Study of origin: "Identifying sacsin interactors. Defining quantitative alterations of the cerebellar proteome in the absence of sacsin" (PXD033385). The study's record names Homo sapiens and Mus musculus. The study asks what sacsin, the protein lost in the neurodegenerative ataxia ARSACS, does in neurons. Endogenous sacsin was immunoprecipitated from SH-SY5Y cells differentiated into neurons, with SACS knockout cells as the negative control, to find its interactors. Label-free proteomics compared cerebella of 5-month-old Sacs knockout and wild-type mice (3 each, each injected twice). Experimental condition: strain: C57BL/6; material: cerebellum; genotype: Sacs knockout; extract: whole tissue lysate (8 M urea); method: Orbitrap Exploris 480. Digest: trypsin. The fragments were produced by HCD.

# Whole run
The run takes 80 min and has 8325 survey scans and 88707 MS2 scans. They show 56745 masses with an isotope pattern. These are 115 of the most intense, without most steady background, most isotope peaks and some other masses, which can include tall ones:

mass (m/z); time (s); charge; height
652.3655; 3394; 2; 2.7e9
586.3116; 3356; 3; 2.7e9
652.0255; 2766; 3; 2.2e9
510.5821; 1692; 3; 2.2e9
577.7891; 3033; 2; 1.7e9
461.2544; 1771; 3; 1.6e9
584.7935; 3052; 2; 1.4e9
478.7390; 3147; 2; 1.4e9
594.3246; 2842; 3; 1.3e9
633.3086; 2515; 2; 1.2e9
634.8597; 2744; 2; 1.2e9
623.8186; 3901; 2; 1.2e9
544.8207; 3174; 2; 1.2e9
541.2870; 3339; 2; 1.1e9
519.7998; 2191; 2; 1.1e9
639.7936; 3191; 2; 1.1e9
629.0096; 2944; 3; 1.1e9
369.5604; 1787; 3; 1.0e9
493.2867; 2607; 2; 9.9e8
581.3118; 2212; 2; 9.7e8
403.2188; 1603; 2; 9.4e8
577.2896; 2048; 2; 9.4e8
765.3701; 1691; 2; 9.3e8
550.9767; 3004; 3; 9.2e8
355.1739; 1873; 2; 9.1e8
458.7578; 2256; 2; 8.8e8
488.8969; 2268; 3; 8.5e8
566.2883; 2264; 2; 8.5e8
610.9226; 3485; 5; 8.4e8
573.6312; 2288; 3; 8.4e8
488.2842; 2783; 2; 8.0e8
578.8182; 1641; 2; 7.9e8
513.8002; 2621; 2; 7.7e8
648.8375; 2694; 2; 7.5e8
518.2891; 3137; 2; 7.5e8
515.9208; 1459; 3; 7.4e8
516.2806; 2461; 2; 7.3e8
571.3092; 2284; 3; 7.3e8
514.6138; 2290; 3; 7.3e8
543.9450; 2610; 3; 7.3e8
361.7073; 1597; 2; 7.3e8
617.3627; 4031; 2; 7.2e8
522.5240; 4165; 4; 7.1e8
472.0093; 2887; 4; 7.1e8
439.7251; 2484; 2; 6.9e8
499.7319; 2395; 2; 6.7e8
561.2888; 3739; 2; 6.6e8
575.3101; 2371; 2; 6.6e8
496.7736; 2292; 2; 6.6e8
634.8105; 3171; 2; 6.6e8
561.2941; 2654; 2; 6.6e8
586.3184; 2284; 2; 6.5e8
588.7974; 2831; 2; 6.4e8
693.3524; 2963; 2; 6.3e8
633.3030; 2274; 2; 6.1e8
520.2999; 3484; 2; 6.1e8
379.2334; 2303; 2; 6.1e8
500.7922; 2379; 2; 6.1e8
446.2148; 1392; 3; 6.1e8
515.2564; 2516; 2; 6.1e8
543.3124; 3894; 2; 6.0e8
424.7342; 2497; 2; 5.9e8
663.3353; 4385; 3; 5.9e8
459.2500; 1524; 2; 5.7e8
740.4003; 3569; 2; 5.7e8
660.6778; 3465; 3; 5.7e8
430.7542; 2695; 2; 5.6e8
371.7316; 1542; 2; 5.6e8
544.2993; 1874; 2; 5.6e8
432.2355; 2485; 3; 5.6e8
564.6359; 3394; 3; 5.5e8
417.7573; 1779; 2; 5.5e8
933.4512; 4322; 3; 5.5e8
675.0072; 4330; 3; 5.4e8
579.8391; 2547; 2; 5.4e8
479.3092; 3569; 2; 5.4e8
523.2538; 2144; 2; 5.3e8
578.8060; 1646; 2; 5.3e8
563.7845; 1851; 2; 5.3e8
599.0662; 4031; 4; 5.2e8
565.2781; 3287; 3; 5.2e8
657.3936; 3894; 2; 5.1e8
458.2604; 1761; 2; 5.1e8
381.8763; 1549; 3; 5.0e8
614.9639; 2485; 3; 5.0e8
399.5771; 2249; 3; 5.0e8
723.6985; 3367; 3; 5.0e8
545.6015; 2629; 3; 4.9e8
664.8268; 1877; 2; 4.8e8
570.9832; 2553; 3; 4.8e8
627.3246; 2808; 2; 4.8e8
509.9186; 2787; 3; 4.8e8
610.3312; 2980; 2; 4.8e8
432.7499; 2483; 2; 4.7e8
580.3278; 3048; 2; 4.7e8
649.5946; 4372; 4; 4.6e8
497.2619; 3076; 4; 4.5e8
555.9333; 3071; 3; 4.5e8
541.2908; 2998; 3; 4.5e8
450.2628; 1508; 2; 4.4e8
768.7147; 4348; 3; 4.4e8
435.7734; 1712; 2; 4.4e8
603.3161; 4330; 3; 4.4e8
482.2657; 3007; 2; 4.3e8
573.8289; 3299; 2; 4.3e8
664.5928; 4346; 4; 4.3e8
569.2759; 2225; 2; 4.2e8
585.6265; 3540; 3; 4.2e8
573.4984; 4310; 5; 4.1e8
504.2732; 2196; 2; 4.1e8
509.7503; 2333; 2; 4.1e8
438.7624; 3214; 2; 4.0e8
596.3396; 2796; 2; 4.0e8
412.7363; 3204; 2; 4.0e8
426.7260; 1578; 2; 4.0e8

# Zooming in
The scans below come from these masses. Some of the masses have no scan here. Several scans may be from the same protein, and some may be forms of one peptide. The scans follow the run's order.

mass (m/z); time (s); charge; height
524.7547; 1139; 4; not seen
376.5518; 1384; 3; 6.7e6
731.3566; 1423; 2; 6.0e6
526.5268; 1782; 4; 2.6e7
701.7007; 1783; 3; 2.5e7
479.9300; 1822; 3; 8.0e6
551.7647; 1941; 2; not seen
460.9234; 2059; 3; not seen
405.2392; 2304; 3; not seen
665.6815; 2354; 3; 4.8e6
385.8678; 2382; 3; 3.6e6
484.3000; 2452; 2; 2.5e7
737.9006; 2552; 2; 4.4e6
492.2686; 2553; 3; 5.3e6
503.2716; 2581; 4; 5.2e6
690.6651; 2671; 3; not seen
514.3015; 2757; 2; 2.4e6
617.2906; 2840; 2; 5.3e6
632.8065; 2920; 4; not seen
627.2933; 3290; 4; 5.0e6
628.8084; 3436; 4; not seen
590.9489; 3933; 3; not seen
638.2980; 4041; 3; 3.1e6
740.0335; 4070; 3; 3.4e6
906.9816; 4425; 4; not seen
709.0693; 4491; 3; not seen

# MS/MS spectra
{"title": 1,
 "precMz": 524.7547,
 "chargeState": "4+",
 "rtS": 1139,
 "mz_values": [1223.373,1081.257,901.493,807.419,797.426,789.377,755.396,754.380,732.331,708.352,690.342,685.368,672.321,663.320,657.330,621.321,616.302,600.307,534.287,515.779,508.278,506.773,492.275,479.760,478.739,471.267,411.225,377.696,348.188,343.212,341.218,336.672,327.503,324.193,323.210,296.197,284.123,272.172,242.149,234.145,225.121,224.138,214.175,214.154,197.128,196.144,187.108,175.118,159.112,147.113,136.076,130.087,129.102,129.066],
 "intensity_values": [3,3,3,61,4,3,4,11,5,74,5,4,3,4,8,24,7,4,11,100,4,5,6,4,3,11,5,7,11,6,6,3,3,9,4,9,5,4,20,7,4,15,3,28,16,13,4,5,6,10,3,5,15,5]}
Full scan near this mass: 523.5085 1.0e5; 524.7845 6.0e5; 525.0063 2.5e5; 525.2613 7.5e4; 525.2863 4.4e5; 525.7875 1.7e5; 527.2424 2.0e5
Proposed peptide: ERADNEKLEEQPGEQAPR
Estimated confidence: 0.90
Source protein: Hepatoma-derived growth factor-related protein 2 (Hdgfl2, Q3UMU9)
Fragment ions: 175.118 [y1], 272.172 [y2], 343.212 [y3], 377.696 [y7²⁺], 471.267 [y4], 478.739 [b8²⁺], 600.307 [y5], 657.330 [y6], 754.380 [y7]

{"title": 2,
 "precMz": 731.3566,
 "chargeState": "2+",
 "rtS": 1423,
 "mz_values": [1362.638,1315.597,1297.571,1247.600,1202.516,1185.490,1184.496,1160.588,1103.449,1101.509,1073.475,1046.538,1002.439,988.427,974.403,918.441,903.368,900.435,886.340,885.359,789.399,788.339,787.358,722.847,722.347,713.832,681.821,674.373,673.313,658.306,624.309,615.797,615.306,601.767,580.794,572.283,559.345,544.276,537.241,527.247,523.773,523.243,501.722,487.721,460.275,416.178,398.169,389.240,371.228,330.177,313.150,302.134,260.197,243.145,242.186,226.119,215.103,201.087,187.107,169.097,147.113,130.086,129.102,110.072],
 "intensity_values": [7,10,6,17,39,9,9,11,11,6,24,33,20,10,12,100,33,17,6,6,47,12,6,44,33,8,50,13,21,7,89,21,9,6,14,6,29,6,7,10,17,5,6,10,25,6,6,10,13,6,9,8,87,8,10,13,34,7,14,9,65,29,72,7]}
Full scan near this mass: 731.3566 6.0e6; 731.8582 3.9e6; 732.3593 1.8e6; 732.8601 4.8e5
Proposed peptide: VDSNKEDDVAELK
Estimated confidence: 0.99
Source protein: Rap1 GTPase-GDP dissociation stimulator 1 (Rap1gds1, E9Q912)
Fragment ions: 129.102 [y1-H2O], 130.086 [y1-NH3], 147.113 [y1], 187.107 [a2], 201.087 [internal AE], 215.103 [b2], 242.186 [y2-H2O], 243.145 [internal NK], 260.197 [y2], 302.134 [b3], 330.177 [internal SNK], 371.228 [y3-H2O], 389.240 [y3], 398.169 [b4-H2O], 416.178 [b4], 460.275 [y4], 501.722 [b9²⁺], 523.773 [y9²⁺], 527.247 [b5-NH3], 537.241 [b10²⁺], 544.276 [b5], 559.345 [y5], 572.283 [y10-NH3²⁺], 580.794 [y10²⁺], 601.767 [b11²⁺], 615.306 [y11-H2O²⁺], 615.797 [y11-NH3²⁺], 624.309 [y11²⁺], 658.306 [b12²⁺], 673.313 [b6], 674.373 [y6], 681.821 [y12²⁺], 722.347 [p-H2O²⁺], 722.847 [p-NH3²⁺], 788.339 [b7], 789.399 [y7], 885.359 [b8-H2O], 886.340 [b8-NH3], 900.435 [y8-H2O], 903.368 [b8], 918.441 [y8], 1002.439 [b9], 1046.538 [y9], 1073.475 [b10], 1160.588 [y10], 1184.496 [b11-H2O], 1185.490 [b11-NH3], 1202.516 [b11], 1247.600 [y11], 1315.597 [b12], 1362.638 [y12]

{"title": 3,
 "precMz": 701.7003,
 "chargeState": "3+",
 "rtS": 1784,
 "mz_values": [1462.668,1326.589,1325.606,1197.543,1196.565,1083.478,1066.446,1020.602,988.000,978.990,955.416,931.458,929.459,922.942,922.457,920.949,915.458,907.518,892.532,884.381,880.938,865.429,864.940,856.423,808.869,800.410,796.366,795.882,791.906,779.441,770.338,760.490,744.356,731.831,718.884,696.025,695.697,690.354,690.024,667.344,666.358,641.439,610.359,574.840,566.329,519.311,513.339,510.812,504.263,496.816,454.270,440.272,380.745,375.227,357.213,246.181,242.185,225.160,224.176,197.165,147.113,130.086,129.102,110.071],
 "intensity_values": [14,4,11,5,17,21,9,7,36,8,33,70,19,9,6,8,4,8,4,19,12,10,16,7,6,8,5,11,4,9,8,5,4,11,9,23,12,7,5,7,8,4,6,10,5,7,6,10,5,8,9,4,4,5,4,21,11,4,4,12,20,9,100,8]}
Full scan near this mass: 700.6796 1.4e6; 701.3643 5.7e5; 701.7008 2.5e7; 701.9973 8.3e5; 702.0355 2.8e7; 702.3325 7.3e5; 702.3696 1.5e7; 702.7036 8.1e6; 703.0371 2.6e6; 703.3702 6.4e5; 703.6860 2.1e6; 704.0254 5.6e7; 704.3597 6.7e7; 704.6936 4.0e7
Proposed peptide: KLTGIKHELQANCYEEVK
Estimated confidence: 0.99
Source protein: Cofilin-1 (Cfl1, P18760)
Fragment ions: 110.071 [H immonium], 129.102 [y1-H2O], 130.086 [y1-NH3], 147.113 [y1], 224.176 [b2-H2O], 225.160 [b2-NH3], 242.185 [b2], 246.181 [y2], 357.213 [y3-H2O], 375.227 [y3], 380.745 [b7-H2O²⁺], 454.270 [b8²⁺], 504.263 [y4], 510.812 [b9²⁺], 513.339 [b5], 566.329 [b10-NH3²⁺], 574.840 [b10²⁺], 610.359 [b11²⁺], 641.439 [b6], 695.697 [p-H2O³⁺], 696.025 [p-NH3³⁺], 718.884 [b13²⁺], 731.831 [y12²⁺], 760.490 [b7-H2O], 770.338 [y6], 791.906 [b14-NH3²⁺], 795.882 [y13²⁺], 800.410 [b14²⁺], 856.423 [b15-NH3²⁺], 864.940 [b15²⁺], 880.938 [y15²⁺], 884.381 [y7], 920.949 [b16-NH3²⁺], 922.457 [y16-H2O²⁺], 922.942 [y16-NH3²⁺], 929.459 [b16²⁺], 931.458 [y16²⁺], 955.416 [y8], 978.990 [b17²⁺], 988.000 [y17²⁺], 1066.446 [y9-NH3], 1083.478 [y9], 1196.565 [y10], 1325.606 [y11], 1462.668 [y12]

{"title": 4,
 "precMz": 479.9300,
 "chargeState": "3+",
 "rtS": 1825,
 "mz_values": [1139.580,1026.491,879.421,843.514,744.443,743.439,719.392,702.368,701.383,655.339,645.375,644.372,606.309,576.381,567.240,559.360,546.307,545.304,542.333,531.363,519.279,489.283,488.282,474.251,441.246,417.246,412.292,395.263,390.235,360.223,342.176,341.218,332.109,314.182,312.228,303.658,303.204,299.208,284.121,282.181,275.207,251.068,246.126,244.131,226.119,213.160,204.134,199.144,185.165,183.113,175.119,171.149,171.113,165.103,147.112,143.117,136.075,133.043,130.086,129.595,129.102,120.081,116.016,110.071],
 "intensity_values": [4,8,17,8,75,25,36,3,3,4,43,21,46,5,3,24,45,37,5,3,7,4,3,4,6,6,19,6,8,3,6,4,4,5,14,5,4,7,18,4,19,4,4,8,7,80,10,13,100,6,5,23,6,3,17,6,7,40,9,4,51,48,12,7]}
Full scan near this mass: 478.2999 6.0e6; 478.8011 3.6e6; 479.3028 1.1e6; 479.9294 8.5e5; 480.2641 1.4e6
Proposed peptide: KAVLFC(+57.02)LSEDKK
Estimated confidence: 0.99
Source protein: Cofilin-1 (Cfl1, P18760)
Fragment ions: 120.081 [F immonium], 129.102 [y1-H2O], 129.595 [y2-NH3²⁺], 130.086 [y1-NH3], 133.043 [C(cam) immonium], 147.112 [y1], 183.113 [b2-NH3], 275.207 [y2], 282.181 [b3-NH3], 299.208 [b3], 303.658 [y5²⁺], 332.109 [internal SED], 390.235 [y3], 395.263 [b4-NH3], 412.292 [b4], 474.251 [p-NH3³⁺], 519.279 [y4], 531.363 [a5], 542.333 [b5-NH3], 559.360 [b5], 606.309 [y5], 655.339 [y11²⁺], 701.383 [b6-H2O], 702.368 [b6-NH3], 719.392 [b6], 879.421 [y7], 1026.491 [y8], 1139.580 [y9]

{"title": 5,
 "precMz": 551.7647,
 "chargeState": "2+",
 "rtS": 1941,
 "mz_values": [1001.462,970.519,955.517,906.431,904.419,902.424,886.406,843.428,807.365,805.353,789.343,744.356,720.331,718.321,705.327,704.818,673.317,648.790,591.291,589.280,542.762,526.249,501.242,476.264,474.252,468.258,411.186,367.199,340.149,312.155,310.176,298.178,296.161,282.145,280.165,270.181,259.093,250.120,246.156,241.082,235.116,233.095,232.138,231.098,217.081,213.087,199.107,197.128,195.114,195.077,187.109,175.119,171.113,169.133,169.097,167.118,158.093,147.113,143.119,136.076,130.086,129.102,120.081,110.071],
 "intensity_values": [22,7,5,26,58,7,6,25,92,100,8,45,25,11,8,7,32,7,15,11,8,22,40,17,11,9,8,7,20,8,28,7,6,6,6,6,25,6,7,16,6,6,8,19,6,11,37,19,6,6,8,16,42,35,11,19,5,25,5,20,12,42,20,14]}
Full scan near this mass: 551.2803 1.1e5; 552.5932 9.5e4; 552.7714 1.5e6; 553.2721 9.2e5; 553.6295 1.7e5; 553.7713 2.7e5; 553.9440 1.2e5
Proposed peptide: TPVSED(-18.01)M(+15.99)LGR
Estimated confidence: 0.65
Other candidates: TPVSE(-18.01)DM(+15.99)LGR (0.05)
Source protein: V-type proton ATPase subunit B, brain isoform (Atp6v1b2, P62814) (or a close relative), if the peptide is right
Fragment ions for the leading candidate: 158.093 [y1-NH3], 171.113 [a2], 175.119 [y1], 199.107 [b2], 232.138 [y2], 270.181 [a3], 280.165 [b3-H2O], 298.178 [b3], 367.199 [b4-H2O], 474.252 [y4-H2O], 501.242 [y9²⁺], 542.762 [p-H2O²⁺], 589.280 [y5], 718.321 [y6], 805.353 [y7], 886.406 [y8-H2O], 904.419 [y8], 1001.462 [y9]

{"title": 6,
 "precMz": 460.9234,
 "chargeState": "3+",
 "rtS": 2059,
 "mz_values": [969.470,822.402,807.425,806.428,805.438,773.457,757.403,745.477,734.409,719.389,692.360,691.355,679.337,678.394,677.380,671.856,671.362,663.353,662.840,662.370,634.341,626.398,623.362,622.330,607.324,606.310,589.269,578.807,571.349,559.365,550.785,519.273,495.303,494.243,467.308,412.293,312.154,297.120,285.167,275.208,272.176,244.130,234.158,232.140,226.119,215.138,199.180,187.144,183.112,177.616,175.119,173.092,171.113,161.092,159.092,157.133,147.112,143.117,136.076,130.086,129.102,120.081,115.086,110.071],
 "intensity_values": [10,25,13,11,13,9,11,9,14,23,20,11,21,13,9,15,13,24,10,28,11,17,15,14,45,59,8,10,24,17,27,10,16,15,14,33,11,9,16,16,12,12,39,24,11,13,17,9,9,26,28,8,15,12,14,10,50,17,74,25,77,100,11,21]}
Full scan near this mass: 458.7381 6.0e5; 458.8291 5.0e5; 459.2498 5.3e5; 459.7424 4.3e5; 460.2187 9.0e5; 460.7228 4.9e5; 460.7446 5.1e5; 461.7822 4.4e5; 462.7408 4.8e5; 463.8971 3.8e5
Relative to scan 4, the neutral mass is about 57.02 Da lighter. Recurring here: scan 4's b4, b5, y1, y2, y4 and y5. Moved by the same mass: scan 4's b6 to 662.370, y7 to 822.402, y8 to 969.470.
Proposed peptide: KAVLFCLSEDKK
Estimated confidence: 0.99
Source protein: Cofilin-1 (Cfl1, P18760)
Fragment ions: 120.081 [F immonium], 129.102 [y1-H2O], 130.086 [y1-NH3], 147.112 [y1], 183.112 [b2-NH3], 275.208 [y2], 412.293 [b4], 519.273 [y4], 559.365 [b5], 606.310 [y5], 662.370 [b6], 719.389 [y6], 822.402 [y7], 969.470 [y8]

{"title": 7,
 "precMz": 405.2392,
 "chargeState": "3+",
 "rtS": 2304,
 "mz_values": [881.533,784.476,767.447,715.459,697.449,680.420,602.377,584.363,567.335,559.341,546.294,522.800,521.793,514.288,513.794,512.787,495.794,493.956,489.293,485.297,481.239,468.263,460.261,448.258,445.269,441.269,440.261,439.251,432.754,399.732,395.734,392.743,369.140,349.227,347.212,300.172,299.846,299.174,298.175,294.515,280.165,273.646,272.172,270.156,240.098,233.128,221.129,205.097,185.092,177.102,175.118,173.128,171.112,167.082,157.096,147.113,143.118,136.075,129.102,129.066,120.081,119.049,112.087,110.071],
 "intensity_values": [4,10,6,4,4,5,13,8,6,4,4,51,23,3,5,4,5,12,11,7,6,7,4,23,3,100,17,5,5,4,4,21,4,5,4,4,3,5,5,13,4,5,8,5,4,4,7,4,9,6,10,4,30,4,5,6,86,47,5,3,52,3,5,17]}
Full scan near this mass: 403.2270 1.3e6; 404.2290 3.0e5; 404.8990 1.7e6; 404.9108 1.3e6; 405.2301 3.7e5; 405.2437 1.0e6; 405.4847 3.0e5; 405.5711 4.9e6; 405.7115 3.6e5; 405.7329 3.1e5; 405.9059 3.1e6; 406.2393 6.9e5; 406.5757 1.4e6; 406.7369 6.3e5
Proposed peptide: QQEIILWRK
Estimated confidence: 0.90
Source protein: Vacuolar protein sorting-associated protein 26A (Vps26a, P40336)
Fragment ions: 112.087 [R-NH3 immonium], 129.102 [y1-H2O], 147.113 [y1], 240.098 [b2-NH3], 369.140 [b3-NH3], 481.239 [b4-H2O], 489.293 [y3], 584.363 [y4-H2O], 602.377 [y4], 715.459 [y5]

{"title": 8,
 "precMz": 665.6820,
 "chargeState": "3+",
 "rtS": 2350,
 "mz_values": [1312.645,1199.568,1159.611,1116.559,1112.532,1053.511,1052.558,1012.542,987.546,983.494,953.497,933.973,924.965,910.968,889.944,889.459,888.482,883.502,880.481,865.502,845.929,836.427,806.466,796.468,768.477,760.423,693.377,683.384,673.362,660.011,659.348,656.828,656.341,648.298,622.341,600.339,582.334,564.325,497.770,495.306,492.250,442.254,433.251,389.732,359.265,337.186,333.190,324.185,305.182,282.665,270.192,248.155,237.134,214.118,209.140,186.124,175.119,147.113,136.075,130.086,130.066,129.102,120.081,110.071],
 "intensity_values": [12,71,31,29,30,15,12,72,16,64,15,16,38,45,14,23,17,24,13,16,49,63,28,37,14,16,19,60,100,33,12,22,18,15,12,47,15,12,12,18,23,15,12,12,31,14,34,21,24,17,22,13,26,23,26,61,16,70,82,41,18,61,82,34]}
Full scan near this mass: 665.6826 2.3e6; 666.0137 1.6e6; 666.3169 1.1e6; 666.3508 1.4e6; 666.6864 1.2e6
Proposed peptide: RIPQSTLSEFYPRDSAK
Estimated confidence: 0.99
Source protein: V-type proton ATPase subunit B, brain isoform (Atp6v1b2, P62814)
Fragment ions: 120.081 [F immonium], 129.102 [y1-H2O], 130.086 [y1-NH3], 136.075 [Y immonium], 147.113 [y1], 175.119 [b3-H2O²⁺], 248.155 [b4²⁺], 270.192 [b2], 282.665 [b5-H2O²⁺], 305.182 [y3], 333.190 [b6-H2O²⁺], 337.186 [y6²⁺], 389.732 [b7-H2O²⁺], 433.251 [b8-H2O²⁺], 442.254 [b8²⁺], 492.250 [y8²⁺], 495.306 [b4], 497.770 [b9-H2O²⁺], 564.325 [b5-H2O], 582.334 [b5], 656.341 [y6-NH3], 656.828 [y11²⁺], 660.011 [p-NH3³⁺], 673.362 [y6], 683.384 [b6], 768.477 [a7], 796.468 [b7], 836.427 [y7], 845.929 [b14²⁺], 883.502 [b8], 910.968 [y16-H2O²⁺], 924.965 [b16²⁺], 983.494 [y8], 1012.542 [b9], 1112.532 [y9], 1159.611 [b10], 1199.568 [y10], 1312.645 [y11]

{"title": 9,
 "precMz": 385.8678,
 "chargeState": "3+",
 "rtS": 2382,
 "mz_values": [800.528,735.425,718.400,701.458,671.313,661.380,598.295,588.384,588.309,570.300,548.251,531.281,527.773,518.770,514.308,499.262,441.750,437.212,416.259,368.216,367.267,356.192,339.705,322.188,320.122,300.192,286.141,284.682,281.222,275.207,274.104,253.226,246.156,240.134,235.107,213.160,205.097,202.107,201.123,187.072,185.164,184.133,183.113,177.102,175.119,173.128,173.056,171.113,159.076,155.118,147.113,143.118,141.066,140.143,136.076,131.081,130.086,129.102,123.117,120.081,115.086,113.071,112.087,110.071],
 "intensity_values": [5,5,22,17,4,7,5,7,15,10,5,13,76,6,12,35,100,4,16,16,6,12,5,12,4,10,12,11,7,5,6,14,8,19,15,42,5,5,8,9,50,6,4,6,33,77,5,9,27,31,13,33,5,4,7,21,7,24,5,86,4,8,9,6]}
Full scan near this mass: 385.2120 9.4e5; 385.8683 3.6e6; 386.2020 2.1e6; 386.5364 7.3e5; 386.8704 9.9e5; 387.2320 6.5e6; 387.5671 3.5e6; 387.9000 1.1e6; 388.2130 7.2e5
Proposed peptide: TGDFGFSLRR
Estimated confidence: 0.99
Source protein: Unconventional myosin-XVIIIa (Myo18a, Q9JMH9)
Fragment ions: 112.087 [R-NH3 immonium], 120.081 [F immonium], 131.081 [a2], 141.066 [b2-H2O], 159.076 [b2], 173.056 [internal GD], 173.128 [internal SL-CO], 175.119 [y1], 177.102 [internal FG-CO], 183.113 [internal SL-H2O], 201.123 [internal SL], 205.097 [internal FG], 235.107 [internal FS], 274.104 [b3], 320.122 [internal GDF], 339.705 [y5²⁺], 368.216 [y6²⁺], 441.750 [y7²⁺], 499.262 [y8²⁺], 514.308 [y4-NH3], 518.770 [y9-H2O²⁺], 527.773 [y9²⁺], 661.380 [y5-NH3], 718.400 [y6-NH3], 735.425 [y6]

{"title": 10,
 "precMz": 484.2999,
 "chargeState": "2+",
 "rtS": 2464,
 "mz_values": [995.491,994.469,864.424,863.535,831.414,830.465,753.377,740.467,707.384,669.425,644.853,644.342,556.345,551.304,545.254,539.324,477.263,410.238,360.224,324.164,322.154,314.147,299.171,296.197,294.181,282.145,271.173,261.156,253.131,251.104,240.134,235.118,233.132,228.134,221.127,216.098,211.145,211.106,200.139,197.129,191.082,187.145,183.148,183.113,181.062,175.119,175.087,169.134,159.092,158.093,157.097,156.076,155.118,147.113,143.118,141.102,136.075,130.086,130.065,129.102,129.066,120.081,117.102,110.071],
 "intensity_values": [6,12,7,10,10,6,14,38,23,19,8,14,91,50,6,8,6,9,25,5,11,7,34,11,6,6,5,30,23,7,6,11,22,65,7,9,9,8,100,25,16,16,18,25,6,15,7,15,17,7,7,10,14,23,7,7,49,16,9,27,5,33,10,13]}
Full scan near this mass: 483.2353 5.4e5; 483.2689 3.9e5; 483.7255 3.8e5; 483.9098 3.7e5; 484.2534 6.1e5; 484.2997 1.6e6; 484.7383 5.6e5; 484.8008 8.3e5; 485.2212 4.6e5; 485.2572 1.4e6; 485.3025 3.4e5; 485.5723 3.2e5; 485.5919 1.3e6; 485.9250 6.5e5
Proposed peptide: NLAIPVVNK
Estimated confidence: 0.99
Source protein: Rap1 GTPase-GDP dissociation stimulator 1 (Rap1gds1, E9Q912)
Fragment ions: 129.102 [y1-H2O], 130.086 [y1-NH3], 147.113 [y1], 169.134 [internal PV-CO], 183.148 [internal IP-CO], 197.129 [internal PV], 200.139 [a2], 211.106 [b2-NH3], 211.145 [internal IP], 228.134 [b2], 261.156 [y2], 271.173 [a3], 282.145 [b3-NH3], 296.197 [internal PVV], 299.171 [b3], 360.224 [y3], 410.238 [internal PVVN], 539.324 [y5-NH3], 556.345 [y5], 669.425 [y6], 740.467 [y7]

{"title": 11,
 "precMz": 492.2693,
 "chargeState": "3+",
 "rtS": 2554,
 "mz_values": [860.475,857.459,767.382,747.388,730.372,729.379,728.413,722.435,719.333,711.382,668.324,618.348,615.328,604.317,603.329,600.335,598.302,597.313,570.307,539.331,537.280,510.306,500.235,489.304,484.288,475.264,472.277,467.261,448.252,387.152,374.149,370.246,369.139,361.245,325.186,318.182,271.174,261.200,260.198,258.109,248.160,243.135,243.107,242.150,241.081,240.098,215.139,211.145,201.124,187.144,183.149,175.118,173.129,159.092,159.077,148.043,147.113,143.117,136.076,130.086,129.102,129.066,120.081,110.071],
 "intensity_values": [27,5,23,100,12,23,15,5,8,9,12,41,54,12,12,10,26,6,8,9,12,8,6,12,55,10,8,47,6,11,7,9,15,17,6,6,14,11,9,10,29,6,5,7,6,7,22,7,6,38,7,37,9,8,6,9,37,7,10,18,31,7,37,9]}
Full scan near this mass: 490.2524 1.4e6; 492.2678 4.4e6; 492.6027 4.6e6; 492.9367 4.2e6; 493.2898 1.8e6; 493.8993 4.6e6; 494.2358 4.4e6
Proposed peptide: KLQNMLEEQLTK
Estimated confidence: 0.99
Source protein: GRIP1-associated protein 1 (Gripap1, Q8VD04)
Fragment ions: 129.102 [y1-H2O], 130.086 [y1-NH3], 147.113 [y1], 187.144 [internal LT-CO], 215.139 [internal LT], 240.098 [internal EQ-H2O], 242.150 [internal LQ], 243.107 [internal QN], 243.135 [internal LE], 248.160 [y2], 258.109 [internal EQ], 361.245 [y3], 369.139 [internal EEQ-H2O], 370.246 [b3], 374.149 [internal QNM], 387.152 [internal EEQ], 467.261 [b4-NH3], 472.277 [y4-NH3], 484.288 [b4], 489.304 [y4], 500.235 [internal LEEQ], 597.313 [b5-H2O], 598.302 [b5-NH3], 600.335 [y5-H2O], 615.328 [b5], 618.348 [y5], 711.382 [b6-NH3], 728.413 [b6], 729.379 [y6-H2O], 730.372 [y6-NH3], 747.388 [y6], 857.459 [b7], 860.475 [y7]

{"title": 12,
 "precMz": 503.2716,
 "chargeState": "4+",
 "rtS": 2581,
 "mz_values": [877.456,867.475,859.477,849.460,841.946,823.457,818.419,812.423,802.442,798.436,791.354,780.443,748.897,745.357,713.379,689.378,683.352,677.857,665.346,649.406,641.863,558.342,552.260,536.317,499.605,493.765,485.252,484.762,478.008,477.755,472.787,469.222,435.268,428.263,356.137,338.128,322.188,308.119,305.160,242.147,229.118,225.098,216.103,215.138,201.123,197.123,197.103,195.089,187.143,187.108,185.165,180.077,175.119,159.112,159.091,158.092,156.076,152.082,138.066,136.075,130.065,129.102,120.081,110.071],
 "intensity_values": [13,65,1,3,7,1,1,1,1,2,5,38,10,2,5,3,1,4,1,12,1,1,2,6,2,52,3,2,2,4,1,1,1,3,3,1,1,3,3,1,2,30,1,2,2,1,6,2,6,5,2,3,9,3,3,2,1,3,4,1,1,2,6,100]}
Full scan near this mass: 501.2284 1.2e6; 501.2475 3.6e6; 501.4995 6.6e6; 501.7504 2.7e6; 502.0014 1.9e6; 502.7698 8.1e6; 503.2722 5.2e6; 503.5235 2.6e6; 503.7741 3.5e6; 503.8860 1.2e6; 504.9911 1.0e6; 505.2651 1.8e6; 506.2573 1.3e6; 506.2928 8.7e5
Proposed peptide: IDVSVAAGHTDRSGLGSVLR
Estimated confidence: 0.90
Source protein: GRIP1-associated protein 1 (Gripap1, Q8VD04)
Fragment ions: 110.071 [H immonium], 158.092 [y1-NH3], 175.119 [y1], 201.123 [a2], 229.118 [b2], 242.147 [internal VAA], 472.787 [y9²⁺], 499.605 [y15³⁺], 677.857 [y13²⁺], 713.379 [b8], 748.897 [y15²⁺], 798.436 [y16²⁺], 812.423 [b17²⁺], 841.946 [y17²⁺]
Another precursor seems to contribute: HSMLTIFR (2+), giving 225.098 [b2], 322.188 [y2], 356.137 [b3], 435.268 [y3], 469.222 [b4], 536.317 [y4], 649.406 [y5], 683.352 [b6], 780.443 [y6], 867.475 [y7]

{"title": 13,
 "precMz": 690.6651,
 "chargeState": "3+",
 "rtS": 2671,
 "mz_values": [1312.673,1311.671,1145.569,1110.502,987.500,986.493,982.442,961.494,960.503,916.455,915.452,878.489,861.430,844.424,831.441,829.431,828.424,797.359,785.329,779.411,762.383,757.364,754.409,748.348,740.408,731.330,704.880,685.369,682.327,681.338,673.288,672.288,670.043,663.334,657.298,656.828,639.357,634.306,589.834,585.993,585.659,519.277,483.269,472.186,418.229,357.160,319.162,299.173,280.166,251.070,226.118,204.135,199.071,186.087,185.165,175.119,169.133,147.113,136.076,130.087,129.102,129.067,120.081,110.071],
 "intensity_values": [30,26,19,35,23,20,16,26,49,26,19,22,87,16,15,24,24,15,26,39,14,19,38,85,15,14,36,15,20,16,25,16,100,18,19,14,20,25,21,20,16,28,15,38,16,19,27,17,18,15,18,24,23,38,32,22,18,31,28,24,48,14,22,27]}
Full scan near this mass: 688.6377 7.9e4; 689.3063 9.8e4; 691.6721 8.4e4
Proposed peptide: EPVPMQDQGQVLNDTVDGK
Estimated confidence: 0.99
Source protein: Ras GTPase-activating protein 1 (Rasa1, E9PYG6)
Fragment ions: 129.102 [y1-H2O], 130.087 [y1-NH3], 147.113 [y1], 204.135 [y2], 319.162 [y3], 357.160 [internal PMQ], 418.229 [y4], 472.186 [internal PMQD], 519.277 [y5], 634.306 [y6], 682.327 [b6], 731.330 [y7-NH3], 748.348 [y7], 797.359 [b7], 861.430 [y8], 960.503 [y9], 982.442 [b9], 1110.502 [b10], 1145.569 [y11]

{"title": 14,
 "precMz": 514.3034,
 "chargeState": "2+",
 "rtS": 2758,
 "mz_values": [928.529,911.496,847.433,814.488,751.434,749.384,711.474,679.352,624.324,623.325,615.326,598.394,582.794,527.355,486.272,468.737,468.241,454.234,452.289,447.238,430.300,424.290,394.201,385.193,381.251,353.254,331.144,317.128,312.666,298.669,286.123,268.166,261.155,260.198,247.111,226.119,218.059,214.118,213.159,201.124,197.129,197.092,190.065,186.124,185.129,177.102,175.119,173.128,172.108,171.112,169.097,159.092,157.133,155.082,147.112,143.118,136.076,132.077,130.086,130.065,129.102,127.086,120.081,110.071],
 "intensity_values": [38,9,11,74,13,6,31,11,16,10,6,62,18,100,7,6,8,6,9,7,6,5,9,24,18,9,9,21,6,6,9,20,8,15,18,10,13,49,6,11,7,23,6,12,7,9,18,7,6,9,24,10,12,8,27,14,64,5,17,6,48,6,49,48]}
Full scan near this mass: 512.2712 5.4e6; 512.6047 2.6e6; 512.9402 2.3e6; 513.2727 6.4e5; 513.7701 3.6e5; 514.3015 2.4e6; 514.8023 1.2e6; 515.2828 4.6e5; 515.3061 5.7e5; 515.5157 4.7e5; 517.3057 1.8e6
Proposed peptide: VNCLAPGLIK
Estimated confidence: 0.99
Source protein: Dehydrogenase/reductase SDR family member 4 (Dhrs4, Q99LB2) (or a close relative)
Fragment ions: 127.086 [internal PG-CO], 129.102 [y1-H2O], 130.086 [y1-NH3], 143.118 [internal GL-CO], 147.112 [y1], 155.082 [internal PG], 157.133 [internal LA-CO], 169.097 [internal AP], 171.112 [internal GL], 185.129 [internal LA], 186.124 [a2], 190.065 [internal NC-CO], 197.092 [b2-NH3], 214.118 [b2], 218.059 [internal NC], 226.119 [internal APG], 260.198 [y2], 268.166 [internal PGL], 317.128 [b3], 331.144 [internal NCL], 381.251 [internal PGLI], 385.193 [internal CLAP], 430.300 [y4], 527.355 [y5], 598.394 [y6], 711.474 [y7], 814.488 [y8], 911.496 [y9-NH3], 928.529 [y9]

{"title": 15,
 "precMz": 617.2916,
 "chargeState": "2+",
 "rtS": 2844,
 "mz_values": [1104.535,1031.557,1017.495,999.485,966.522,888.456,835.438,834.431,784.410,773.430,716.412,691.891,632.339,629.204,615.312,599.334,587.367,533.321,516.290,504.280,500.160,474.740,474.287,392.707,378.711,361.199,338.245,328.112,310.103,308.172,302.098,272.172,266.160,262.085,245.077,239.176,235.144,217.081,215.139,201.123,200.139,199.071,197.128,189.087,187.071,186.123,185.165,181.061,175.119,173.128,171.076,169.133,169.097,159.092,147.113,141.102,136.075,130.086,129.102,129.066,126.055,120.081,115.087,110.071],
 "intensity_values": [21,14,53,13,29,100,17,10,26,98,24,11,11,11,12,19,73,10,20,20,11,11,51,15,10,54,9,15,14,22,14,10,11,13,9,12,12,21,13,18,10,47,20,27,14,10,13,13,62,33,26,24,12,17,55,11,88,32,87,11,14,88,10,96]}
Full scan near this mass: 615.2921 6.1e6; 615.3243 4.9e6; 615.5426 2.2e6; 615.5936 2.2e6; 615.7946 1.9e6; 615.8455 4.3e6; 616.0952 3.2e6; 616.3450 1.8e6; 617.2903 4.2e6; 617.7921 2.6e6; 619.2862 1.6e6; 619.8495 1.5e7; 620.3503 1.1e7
Proposed peptide: ESEDGELLWR
Estimated confidence: 0.99
Source protein: Regulator of microtubule dynamics protein 1 (Rmdn1, Q9DCV4)
Fragment ions: 159.092 [W immonium], 175.119 [y1], 187.071 [internal GE], 189.087 [a2], 199.071 [b2-H2O], 217.081 [b2], 245.077 [internal ED], 302.098 [internal EDG], 328.112 [b3-H2O], 361.199 [y2], 378.711 [y6-NH3²⁺], 474.287 [y3], 500.160 [b5-H2O], 587.367 [y4], 629.204 [b6-H2O], 716.412 [y5], 773.430 [y6], 888.456 [y7], 999.485 [y8-H2O], 1017.495 [y8], 1104.535 [y9]

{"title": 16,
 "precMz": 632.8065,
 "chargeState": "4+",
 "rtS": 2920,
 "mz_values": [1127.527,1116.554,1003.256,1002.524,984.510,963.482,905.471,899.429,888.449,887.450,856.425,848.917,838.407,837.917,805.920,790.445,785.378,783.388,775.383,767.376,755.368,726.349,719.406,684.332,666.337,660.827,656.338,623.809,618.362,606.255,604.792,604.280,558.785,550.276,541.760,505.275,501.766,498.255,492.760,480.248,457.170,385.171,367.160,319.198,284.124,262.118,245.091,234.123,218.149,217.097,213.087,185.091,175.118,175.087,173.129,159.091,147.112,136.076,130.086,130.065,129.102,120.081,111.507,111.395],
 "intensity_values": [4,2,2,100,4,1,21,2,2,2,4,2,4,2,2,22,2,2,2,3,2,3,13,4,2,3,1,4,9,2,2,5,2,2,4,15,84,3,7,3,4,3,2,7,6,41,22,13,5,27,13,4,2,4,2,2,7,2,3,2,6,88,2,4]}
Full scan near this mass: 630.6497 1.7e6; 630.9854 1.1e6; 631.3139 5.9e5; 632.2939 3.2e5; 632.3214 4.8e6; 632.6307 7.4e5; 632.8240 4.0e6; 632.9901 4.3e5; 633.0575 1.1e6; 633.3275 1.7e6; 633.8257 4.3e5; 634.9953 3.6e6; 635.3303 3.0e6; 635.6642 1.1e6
Proposed peptide: KTSC(+57.02)EFTGDILRTPVSEDM(+15.99)LGR
Estimated confidence: 0.90
Source protein: V-type proton ATPase subunit B, brain isoform (Atp6v1b2, P62814)
Fragment ions: 120.081 [F immonium], 159.091 [b3²⁺], 175.118 [y1], 606.255 [b5], 755.368 [b13²⁺], 785.378 [b21³⁺], 805.920 [y15-CH4SO²⁺], 837.917 [y15²⁺], 888.449 [y16²⁺]
Another precursor seems to contribute: FNPDATIWTAK (2+), giving 147.112 [y1], 218.149 [y2], 262.118 [b2], 319.198 [y3], 505.275 [y4], 618.362 [y5], 719.406 [y6], 790.445 [y7], 905.471 [y8], 1002.524 [y9]

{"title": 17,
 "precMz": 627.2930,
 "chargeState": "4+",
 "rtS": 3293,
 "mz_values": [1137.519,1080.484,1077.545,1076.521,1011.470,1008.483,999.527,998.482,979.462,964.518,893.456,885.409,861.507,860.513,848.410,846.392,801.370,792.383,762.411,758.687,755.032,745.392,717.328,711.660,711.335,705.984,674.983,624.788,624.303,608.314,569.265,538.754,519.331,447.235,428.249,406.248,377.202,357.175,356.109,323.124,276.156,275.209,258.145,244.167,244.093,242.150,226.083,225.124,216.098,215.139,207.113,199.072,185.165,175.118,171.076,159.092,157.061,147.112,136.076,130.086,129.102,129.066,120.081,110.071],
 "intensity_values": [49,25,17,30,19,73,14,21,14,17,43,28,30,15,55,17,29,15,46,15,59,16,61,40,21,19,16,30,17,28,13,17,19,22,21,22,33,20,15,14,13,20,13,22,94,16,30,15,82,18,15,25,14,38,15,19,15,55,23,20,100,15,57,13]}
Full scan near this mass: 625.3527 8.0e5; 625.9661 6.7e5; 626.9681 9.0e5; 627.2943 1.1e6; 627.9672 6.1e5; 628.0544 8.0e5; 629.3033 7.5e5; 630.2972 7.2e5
Proposed peptide: NEIQNRLEEDQEDMNELMKK
Estimated confidence: 0.99
Source protein: Unconventional myosin-XVIIIa (Myo18a, Q9JMH9)
Fragment ions: 129.102 [y1-H2O], 130.086 [y1-NH3], 147.112 [y1], 216.098 [a2], 226.083 [b2-H2O], 242.150 [internal IQ], 244.093 [b2], 275.209 [y2], 357.175 [b3], 406.248 [y3], 447.235 [y7²⁺], 519.331 [y4], 569.265 [y9²⁺], 624.788 [y10-NH3²⁺], 717.328 [y17³⁺], 745.392 [y6-NH3], 755.032 [y18³⁺], 762.411 [y6], 893.456 [y7], 1008.483 [y8], 1011.470 [y16²⁺], 1137.519 [y9]

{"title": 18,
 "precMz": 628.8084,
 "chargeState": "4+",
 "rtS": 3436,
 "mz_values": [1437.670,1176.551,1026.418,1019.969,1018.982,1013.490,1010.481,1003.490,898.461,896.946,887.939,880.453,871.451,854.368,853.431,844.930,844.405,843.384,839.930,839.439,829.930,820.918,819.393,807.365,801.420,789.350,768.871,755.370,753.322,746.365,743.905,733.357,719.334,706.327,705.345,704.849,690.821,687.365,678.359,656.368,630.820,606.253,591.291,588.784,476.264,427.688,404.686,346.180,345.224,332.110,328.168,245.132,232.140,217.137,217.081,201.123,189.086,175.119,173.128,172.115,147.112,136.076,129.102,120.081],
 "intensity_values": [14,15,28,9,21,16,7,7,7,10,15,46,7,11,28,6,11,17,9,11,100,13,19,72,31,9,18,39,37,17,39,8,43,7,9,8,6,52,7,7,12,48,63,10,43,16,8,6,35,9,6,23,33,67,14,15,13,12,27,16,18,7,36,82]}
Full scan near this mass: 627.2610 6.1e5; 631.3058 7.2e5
Compared with scan 16, the neutral mass is about 15.99 Da lighter. Shared peaks include that scan's b5, b13²⁺ and y1. Moved by the same mass, divided by the ion's charge: that scan's y15²⁺ to 829.930, y16²⁺ to 880.453.
Proposed peptide: KTSC(+57.02)EFTGDILRTPVSEDMLGR
Estimated confidence: 0.99
Source protein: V-type proton ATPase subunit B, brain isoform (Atp6v1b2, P62814)
Fragment ions: 120.081 [F immonium], 175.119 [y1], 189.086 [internal TS], 217.081 [internal SE], 232.140 [y2], 332.110 [internal SED], 345.224 [y3], 427.688 [b7²⁺], 476.264 [y4], 591.291 [y5], 606.253 [b5], 630.820 [y11²⁺], 678.359 [y12-H2O²⁺], 687.365 [y12²⁺], 704.849 [b12²⁺], 705.345 [b12²⁺+i], 743.905 [y13²⁺], 746.365 [b13-H2O²⁺], 753.322 [b6], 755.370 [b13²⁺], 789.350 [y7-H2O], 801.420 [y14²⁺], 807.365 [y7], 820.918 [y15-H2O²⁺], 829.930 [y15²⁺], 853.431 [b15²⁺], 854.368 [b7], 871.451 [y16-H2O²⁺], 880.453 [y16²⁺], 887.939 [b16-H2O²⁺], 896.946 [b16²⁺], 1003.490 [y9], 1018.982 [b18²⁺], 1026.418 [b9]
Another precursor seems to contribute: MLTVGGFYGLHESDLDK (3+), giving 147.112 [y1], 245.132 [b2], 346.180 [b3], 706.327 [y6], 843.384 [y7], 1013.490 [y9], 1176.551 [y10], 1437.670 [y13]

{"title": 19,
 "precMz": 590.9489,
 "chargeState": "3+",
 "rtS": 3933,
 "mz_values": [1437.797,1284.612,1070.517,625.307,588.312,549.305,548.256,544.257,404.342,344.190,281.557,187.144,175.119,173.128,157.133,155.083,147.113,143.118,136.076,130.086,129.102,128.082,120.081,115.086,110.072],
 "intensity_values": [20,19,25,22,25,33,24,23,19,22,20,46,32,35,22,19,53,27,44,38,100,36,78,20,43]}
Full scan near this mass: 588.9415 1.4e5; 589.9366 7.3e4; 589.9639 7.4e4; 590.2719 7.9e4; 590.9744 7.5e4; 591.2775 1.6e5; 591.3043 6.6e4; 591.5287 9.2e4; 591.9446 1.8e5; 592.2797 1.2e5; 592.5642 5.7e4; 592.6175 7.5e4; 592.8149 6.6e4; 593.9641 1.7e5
Proposed peptide: none found

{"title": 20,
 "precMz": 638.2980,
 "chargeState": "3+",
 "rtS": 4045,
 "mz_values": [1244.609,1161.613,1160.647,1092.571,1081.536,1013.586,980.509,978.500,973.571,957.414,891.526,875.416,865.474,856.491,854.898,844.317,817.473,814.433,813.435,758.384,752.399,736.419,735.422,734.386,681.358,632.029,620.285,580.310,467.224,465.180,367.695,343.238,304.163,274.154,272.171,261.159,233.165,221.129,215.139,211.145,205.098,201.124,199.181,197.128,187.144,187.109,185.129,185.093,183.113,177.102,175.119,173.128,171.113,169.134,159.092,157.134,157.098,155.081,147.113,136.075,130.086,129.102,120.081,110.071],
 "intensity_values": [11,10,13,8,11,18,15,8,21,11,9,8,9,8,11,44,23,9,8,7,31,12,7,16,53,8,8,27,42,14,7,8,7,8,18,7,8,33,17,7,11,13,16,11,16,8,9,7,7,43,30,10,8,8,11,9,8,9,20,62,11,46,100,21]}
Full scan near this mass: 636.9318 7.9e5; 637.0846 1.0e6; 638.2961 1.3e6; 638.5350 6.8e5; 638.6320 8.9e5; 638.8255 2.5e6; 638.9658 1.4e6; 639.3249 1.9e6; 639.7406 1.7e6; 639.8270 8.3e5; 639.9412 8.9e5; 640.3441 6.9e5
Proposed peptide: GFPGYM(+15.99)YTDLATIYER
Estimated confidence: 0.99
Source protein: V-type proton ATPase subunit B, brain isoform (Atp6v1b2, P62814) (or a close relative)
Fragment ions: 120.081 [F immonium], 136.075 [Y immonium], 155.081 [internal PG], 157.134 [internal LA-CO], 175.119 [y1], 177.102 [a2], 185.129 [internal LA], 187.144 [internal TI-CO], 197.128 [internal TI-H2O], 205.098 [b2], 215.139 [internal TI], 274.154 [a3], 304.163 [y2], 367.695 [y6-H2O²⁺], 465.180 [internal PGYM(+15.99)], 467.224 [y3], 580.310 [y4], 681.358 [y5], 734.386 [y6-H2O], 752.399 [y6], 854.898 [y14²⁺], 865.474 [y7], 980.509 [y8], 1081.536 [y9], 1244.609 [y10]

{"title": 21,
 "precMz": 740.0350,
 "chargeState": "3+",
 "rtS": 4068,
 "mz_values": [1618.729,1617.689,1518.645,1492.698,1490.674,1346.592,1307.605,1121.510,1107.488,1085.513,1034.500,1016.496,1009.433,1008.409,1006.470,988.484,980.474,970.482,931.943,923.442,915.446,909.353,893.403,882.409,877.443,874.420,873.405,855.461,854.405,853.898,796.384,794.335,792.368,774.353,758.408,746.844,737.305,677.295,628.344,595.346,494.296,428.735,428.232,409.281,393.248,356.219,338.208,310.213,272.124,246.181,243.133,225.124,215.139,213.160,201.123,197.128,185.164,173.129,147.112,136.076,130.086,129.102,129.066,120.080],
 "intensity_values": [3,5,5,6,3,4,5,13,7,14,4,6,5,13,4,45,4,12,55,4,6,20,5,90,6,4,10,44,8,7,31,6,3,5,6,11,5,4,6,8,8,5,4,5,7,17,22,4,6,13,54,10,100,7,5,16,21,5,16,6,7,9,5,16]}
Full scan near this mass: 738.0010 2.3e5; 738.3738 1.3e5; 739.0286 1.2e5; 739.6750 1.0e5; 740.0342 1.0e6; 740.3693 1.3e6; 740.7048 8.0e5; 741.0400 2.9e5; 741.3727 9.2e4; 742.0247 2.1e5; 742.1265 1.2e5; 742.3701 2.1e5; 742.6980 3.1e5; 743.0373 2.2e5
Proposed peptide: EILVGDVGQTVDDPYTTFVK and a sodium ion in place of a proton (+21.982 Da), position not fixed by the fragments
Estimated confidence: 0.90
Source protein: Cofilin-1 (Cfl1, P18760)
Fragment ions: 120.080 [F immonium], 129.102 [y1-H2O], 130.086 [y1-NH3], 136.076 [Y immonium], 147.112 [y1], 173.129 [internal TV-CO], 185.164 [internal LV-CO], 197.128 [y3²⁺], 201.123 [internal TV], 213.160 [internal LV], 215.139 [a2], 225.124 [b2-H2O], 243.133 [b2], 246.181 [y2], 272.124 [internal VGD], 338.208 [b3-H2O], 356.219 [b3], 393.248 [y3], 428.232 [y7²⁺], 494.296 [y4], 595.346 [y5], 746.844 [y13²⁺], 758.408 [y6], 796.384 [y14²⁺], 853.898 [y15²⁺], 854.405 [y15²⁺+i], 855.461 [y7], 873.405 [y16-H2O²⁺], 882.409 [y16²⁺], 931.943 [y17²⁺], 970.482 [y8], 988.484 [y18²⁺], 1107.488 [y9], 1307.605 [y11], 1346.592 [b13-NH3], 1492.698 [y13]

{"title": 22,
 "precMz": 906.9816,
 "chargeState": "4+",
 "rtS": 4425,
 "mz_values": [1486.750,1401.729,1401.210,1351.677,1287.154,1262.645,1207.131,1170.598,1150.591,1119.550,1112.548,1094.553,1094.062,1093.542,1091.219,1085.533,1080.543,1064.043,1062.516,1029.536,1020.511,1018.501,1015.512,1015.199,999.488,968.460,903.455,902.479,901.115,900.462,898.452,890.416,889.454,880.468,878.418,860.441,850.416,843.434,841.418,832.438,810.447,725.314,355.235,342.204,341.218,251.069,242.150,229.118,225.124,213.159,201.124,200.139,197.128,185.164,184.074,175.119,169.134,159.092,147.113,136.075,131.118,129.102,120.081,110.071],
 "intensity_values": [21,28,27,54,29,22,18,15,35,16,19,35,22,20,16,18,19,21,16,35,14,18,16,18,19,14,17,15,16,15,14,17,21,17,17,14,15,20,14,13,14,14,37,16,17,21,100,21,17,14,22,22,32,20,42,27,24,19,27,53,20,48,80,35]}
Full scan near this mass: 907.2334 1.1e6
Proposed peptide: LQLVEAGLVEC(+57.02)LLEIVQQKVDSNKEDDVAELK
Estimated confidence: 0.90
Source protein: Rap1 GTPase-GDP dissociation stimulator 1 (Rap1gds1, E9Q912)
Fragment ions: 129.102 [y1-H2O], 147.113 [y1], 225.124 [b2-NH3], 242.150 [b2], 341.218 [internal QLV], 342.204 [internal LVE], 355.235 [b3], 850.416 [y15-H2O²⁺], 902.479 [p-H2O⁴⁺], 1029.536 [y18²⁺], 1085.533 [y19-NH3²⁺], 1094.062 [y19²⁺], 1150.591 [y20²⁺], 1207.131 [y21²⁺], 1287.154 [y22²⁺], 1351.677 [y23²⁺], 1401.210 [y24²⁺]

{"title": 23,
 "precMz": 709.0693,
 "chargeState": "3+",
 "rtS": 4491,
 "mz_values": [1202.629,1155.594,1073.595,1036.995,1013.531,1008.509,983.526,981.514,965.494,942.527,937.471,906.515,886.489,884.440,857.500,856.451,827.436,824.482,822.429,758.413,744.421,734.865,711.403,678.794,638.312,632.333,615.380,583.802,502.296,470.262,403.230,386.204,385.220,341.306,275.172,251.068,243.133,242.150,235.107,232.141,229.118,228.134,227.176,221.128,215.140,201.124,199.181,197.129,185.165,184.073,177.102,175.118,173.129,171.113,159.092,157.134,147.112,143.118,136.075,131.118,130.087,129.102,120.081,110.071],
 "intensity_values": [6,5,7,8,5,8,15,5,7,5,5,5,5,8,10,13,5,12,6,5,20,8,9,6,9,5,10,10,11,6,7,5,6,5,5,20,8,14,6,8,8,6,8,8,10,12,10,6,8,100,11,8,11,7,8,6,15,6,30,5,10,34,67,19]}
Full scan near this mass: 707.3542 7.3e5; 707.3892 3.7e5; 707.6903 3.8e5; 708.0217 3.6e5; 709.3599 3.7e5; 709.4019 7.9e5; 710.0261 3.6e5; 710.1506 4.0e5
Proposed peptide: LQLVEAGLVECLLEIVQQK
Estimated confidence: 0.99
Source protein: Rap1 GTPase-GDP dissociation stimulator 1 (Rap1gds1, E9Q912)
Fragment ions: 129.102 [y1-H2O], 130.087 [y1-NH3], 147.112 [y1], 242.150 [b2], 275.172 [y2], 385.220 [y3-H2O], 386.204 [y3-NH3], 403.230 [y3], 470.262 [internal QLVE], 502.296 [y4], 615.380 [y5], 711.403 [b7], 744.421 [y6], 824.482 [b8], 827.436 [y15-H2O²⁺], 857.500 [y7], 906.515 [b9-NH3], 942.527 [y17²⁺], 1073.595 [y9], 1155.594 [b11], 1202.629 [y10]

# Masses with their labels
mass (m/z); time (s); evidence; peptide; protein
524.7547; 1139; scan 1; ERADNEKLEEQPGEQAPR; Hdgfl2
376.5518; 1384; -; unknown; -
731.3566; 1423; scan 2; VDSNKEDDVAELK; Rap1gds1
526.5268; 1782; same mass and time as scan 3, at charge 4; KLTGIKHELQANCYEEVK; Cfl1
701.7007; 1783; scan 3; KLTGIKHELQANCYEEVK; Cfl1
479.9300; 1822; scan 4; KAVLFC(+57.02)LSEDKK; Cfl1
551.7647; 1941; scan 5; TPVSED(-18.01)M(+15.99)LGR (uncertain); Atp6v1b2 (or a close relative), if the peptide is right
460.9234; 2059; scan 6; KAVLFCLSEDKK; Cfl1
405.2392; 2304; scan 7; QQEIILWRK; Vps26a
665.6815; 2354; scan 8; RIPQSTLSEFYPRDSAK; Atp6v1b2
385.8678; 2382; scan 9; TGDFGFSLRR; Myo18a
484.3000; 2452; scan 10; NLAIPVVNK; Rap1gds1
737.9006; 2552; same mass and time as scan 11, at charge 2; KLQNMLEEQLTK; Gripap1
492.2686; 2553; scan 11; KLQNMLEEQLTK; Gripap1
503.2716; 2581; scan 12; IDVSVAAGHTDRSGLGSVLR; Gripap1
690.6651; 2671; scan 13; EPVPMQDQGQVLNDTVDGK; Rasa1
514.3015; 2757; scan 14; VNCLAPGLIK; Dhrs4 (or a close relative)
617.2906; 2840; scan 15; ESEDGELLWR; Rmdn1
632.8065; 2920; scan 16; KTSC(+57.02)EFTGDILRTPVSEDM(+15.99)LGR; Atp6v1b2
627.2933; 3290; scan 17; NEIQNRLEEDQEDMNELMKK; Myo18a
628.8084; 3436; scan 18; KTSC(+57.02)EFTGDILRTPVSEDMLGR; Atp6v1b2
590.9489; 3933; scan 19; unknown; -
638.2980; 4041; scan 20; GFPGYM(+15.99)YTDLATIYER; Atp6v1b2 (or a close relative)
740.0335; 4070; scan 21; EILVGDVGQTVDDPYTTFVK with a sodium ion in place of a proton (+21.982 Da) (unlocalised); Cfl1
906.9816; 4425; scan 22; LQLVEAGLVEC(+57.02)LLEIVQQKVDSNKEDDVAELK; Rap1gds1
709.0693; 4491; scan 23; LQLVEAGLVECLLEIVQQK; Rap1gds1

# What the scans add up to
- Scans 2, 10, 22 and 23: 4 peptides of Rap1 GTPase-GDP dissociation stimulator 1 (Rap1gds1, E9Q912). These scans cover residues 259-290 and 387-395 of its 607 residues.
- Scans 3, 4, 6 and 21: 3 peptides of Cofilin-1 (Cfl1, P18760). These scans cover residues 34-45, 54-73 and 127-144 of its 166 residues.
- Scans 8, 16, 18 and 20: 3 peptides of V-type proton ATPase subunit B, brain isoform (Atp6v1b2, P62814). These scans cover residues 109-130, 322-337 and 494-510 of its 511 residues. 1 of the peptides could also come from a close relative. Scan 5 may belong here too.
- Scans 9 and 17: 2 peptides of Unconventional myosin-XVIIIa (Myo18a, Q9JMH9). These scans cover residues 228-237 and 1738-1757 of its 2050 residues.
- Scans 11 and 12: 2 peptides of GRIP1-associated protein 1 (Gripap1, Q8VD04). These scans cover residues 724-743 and 759-770 of its 806 residues.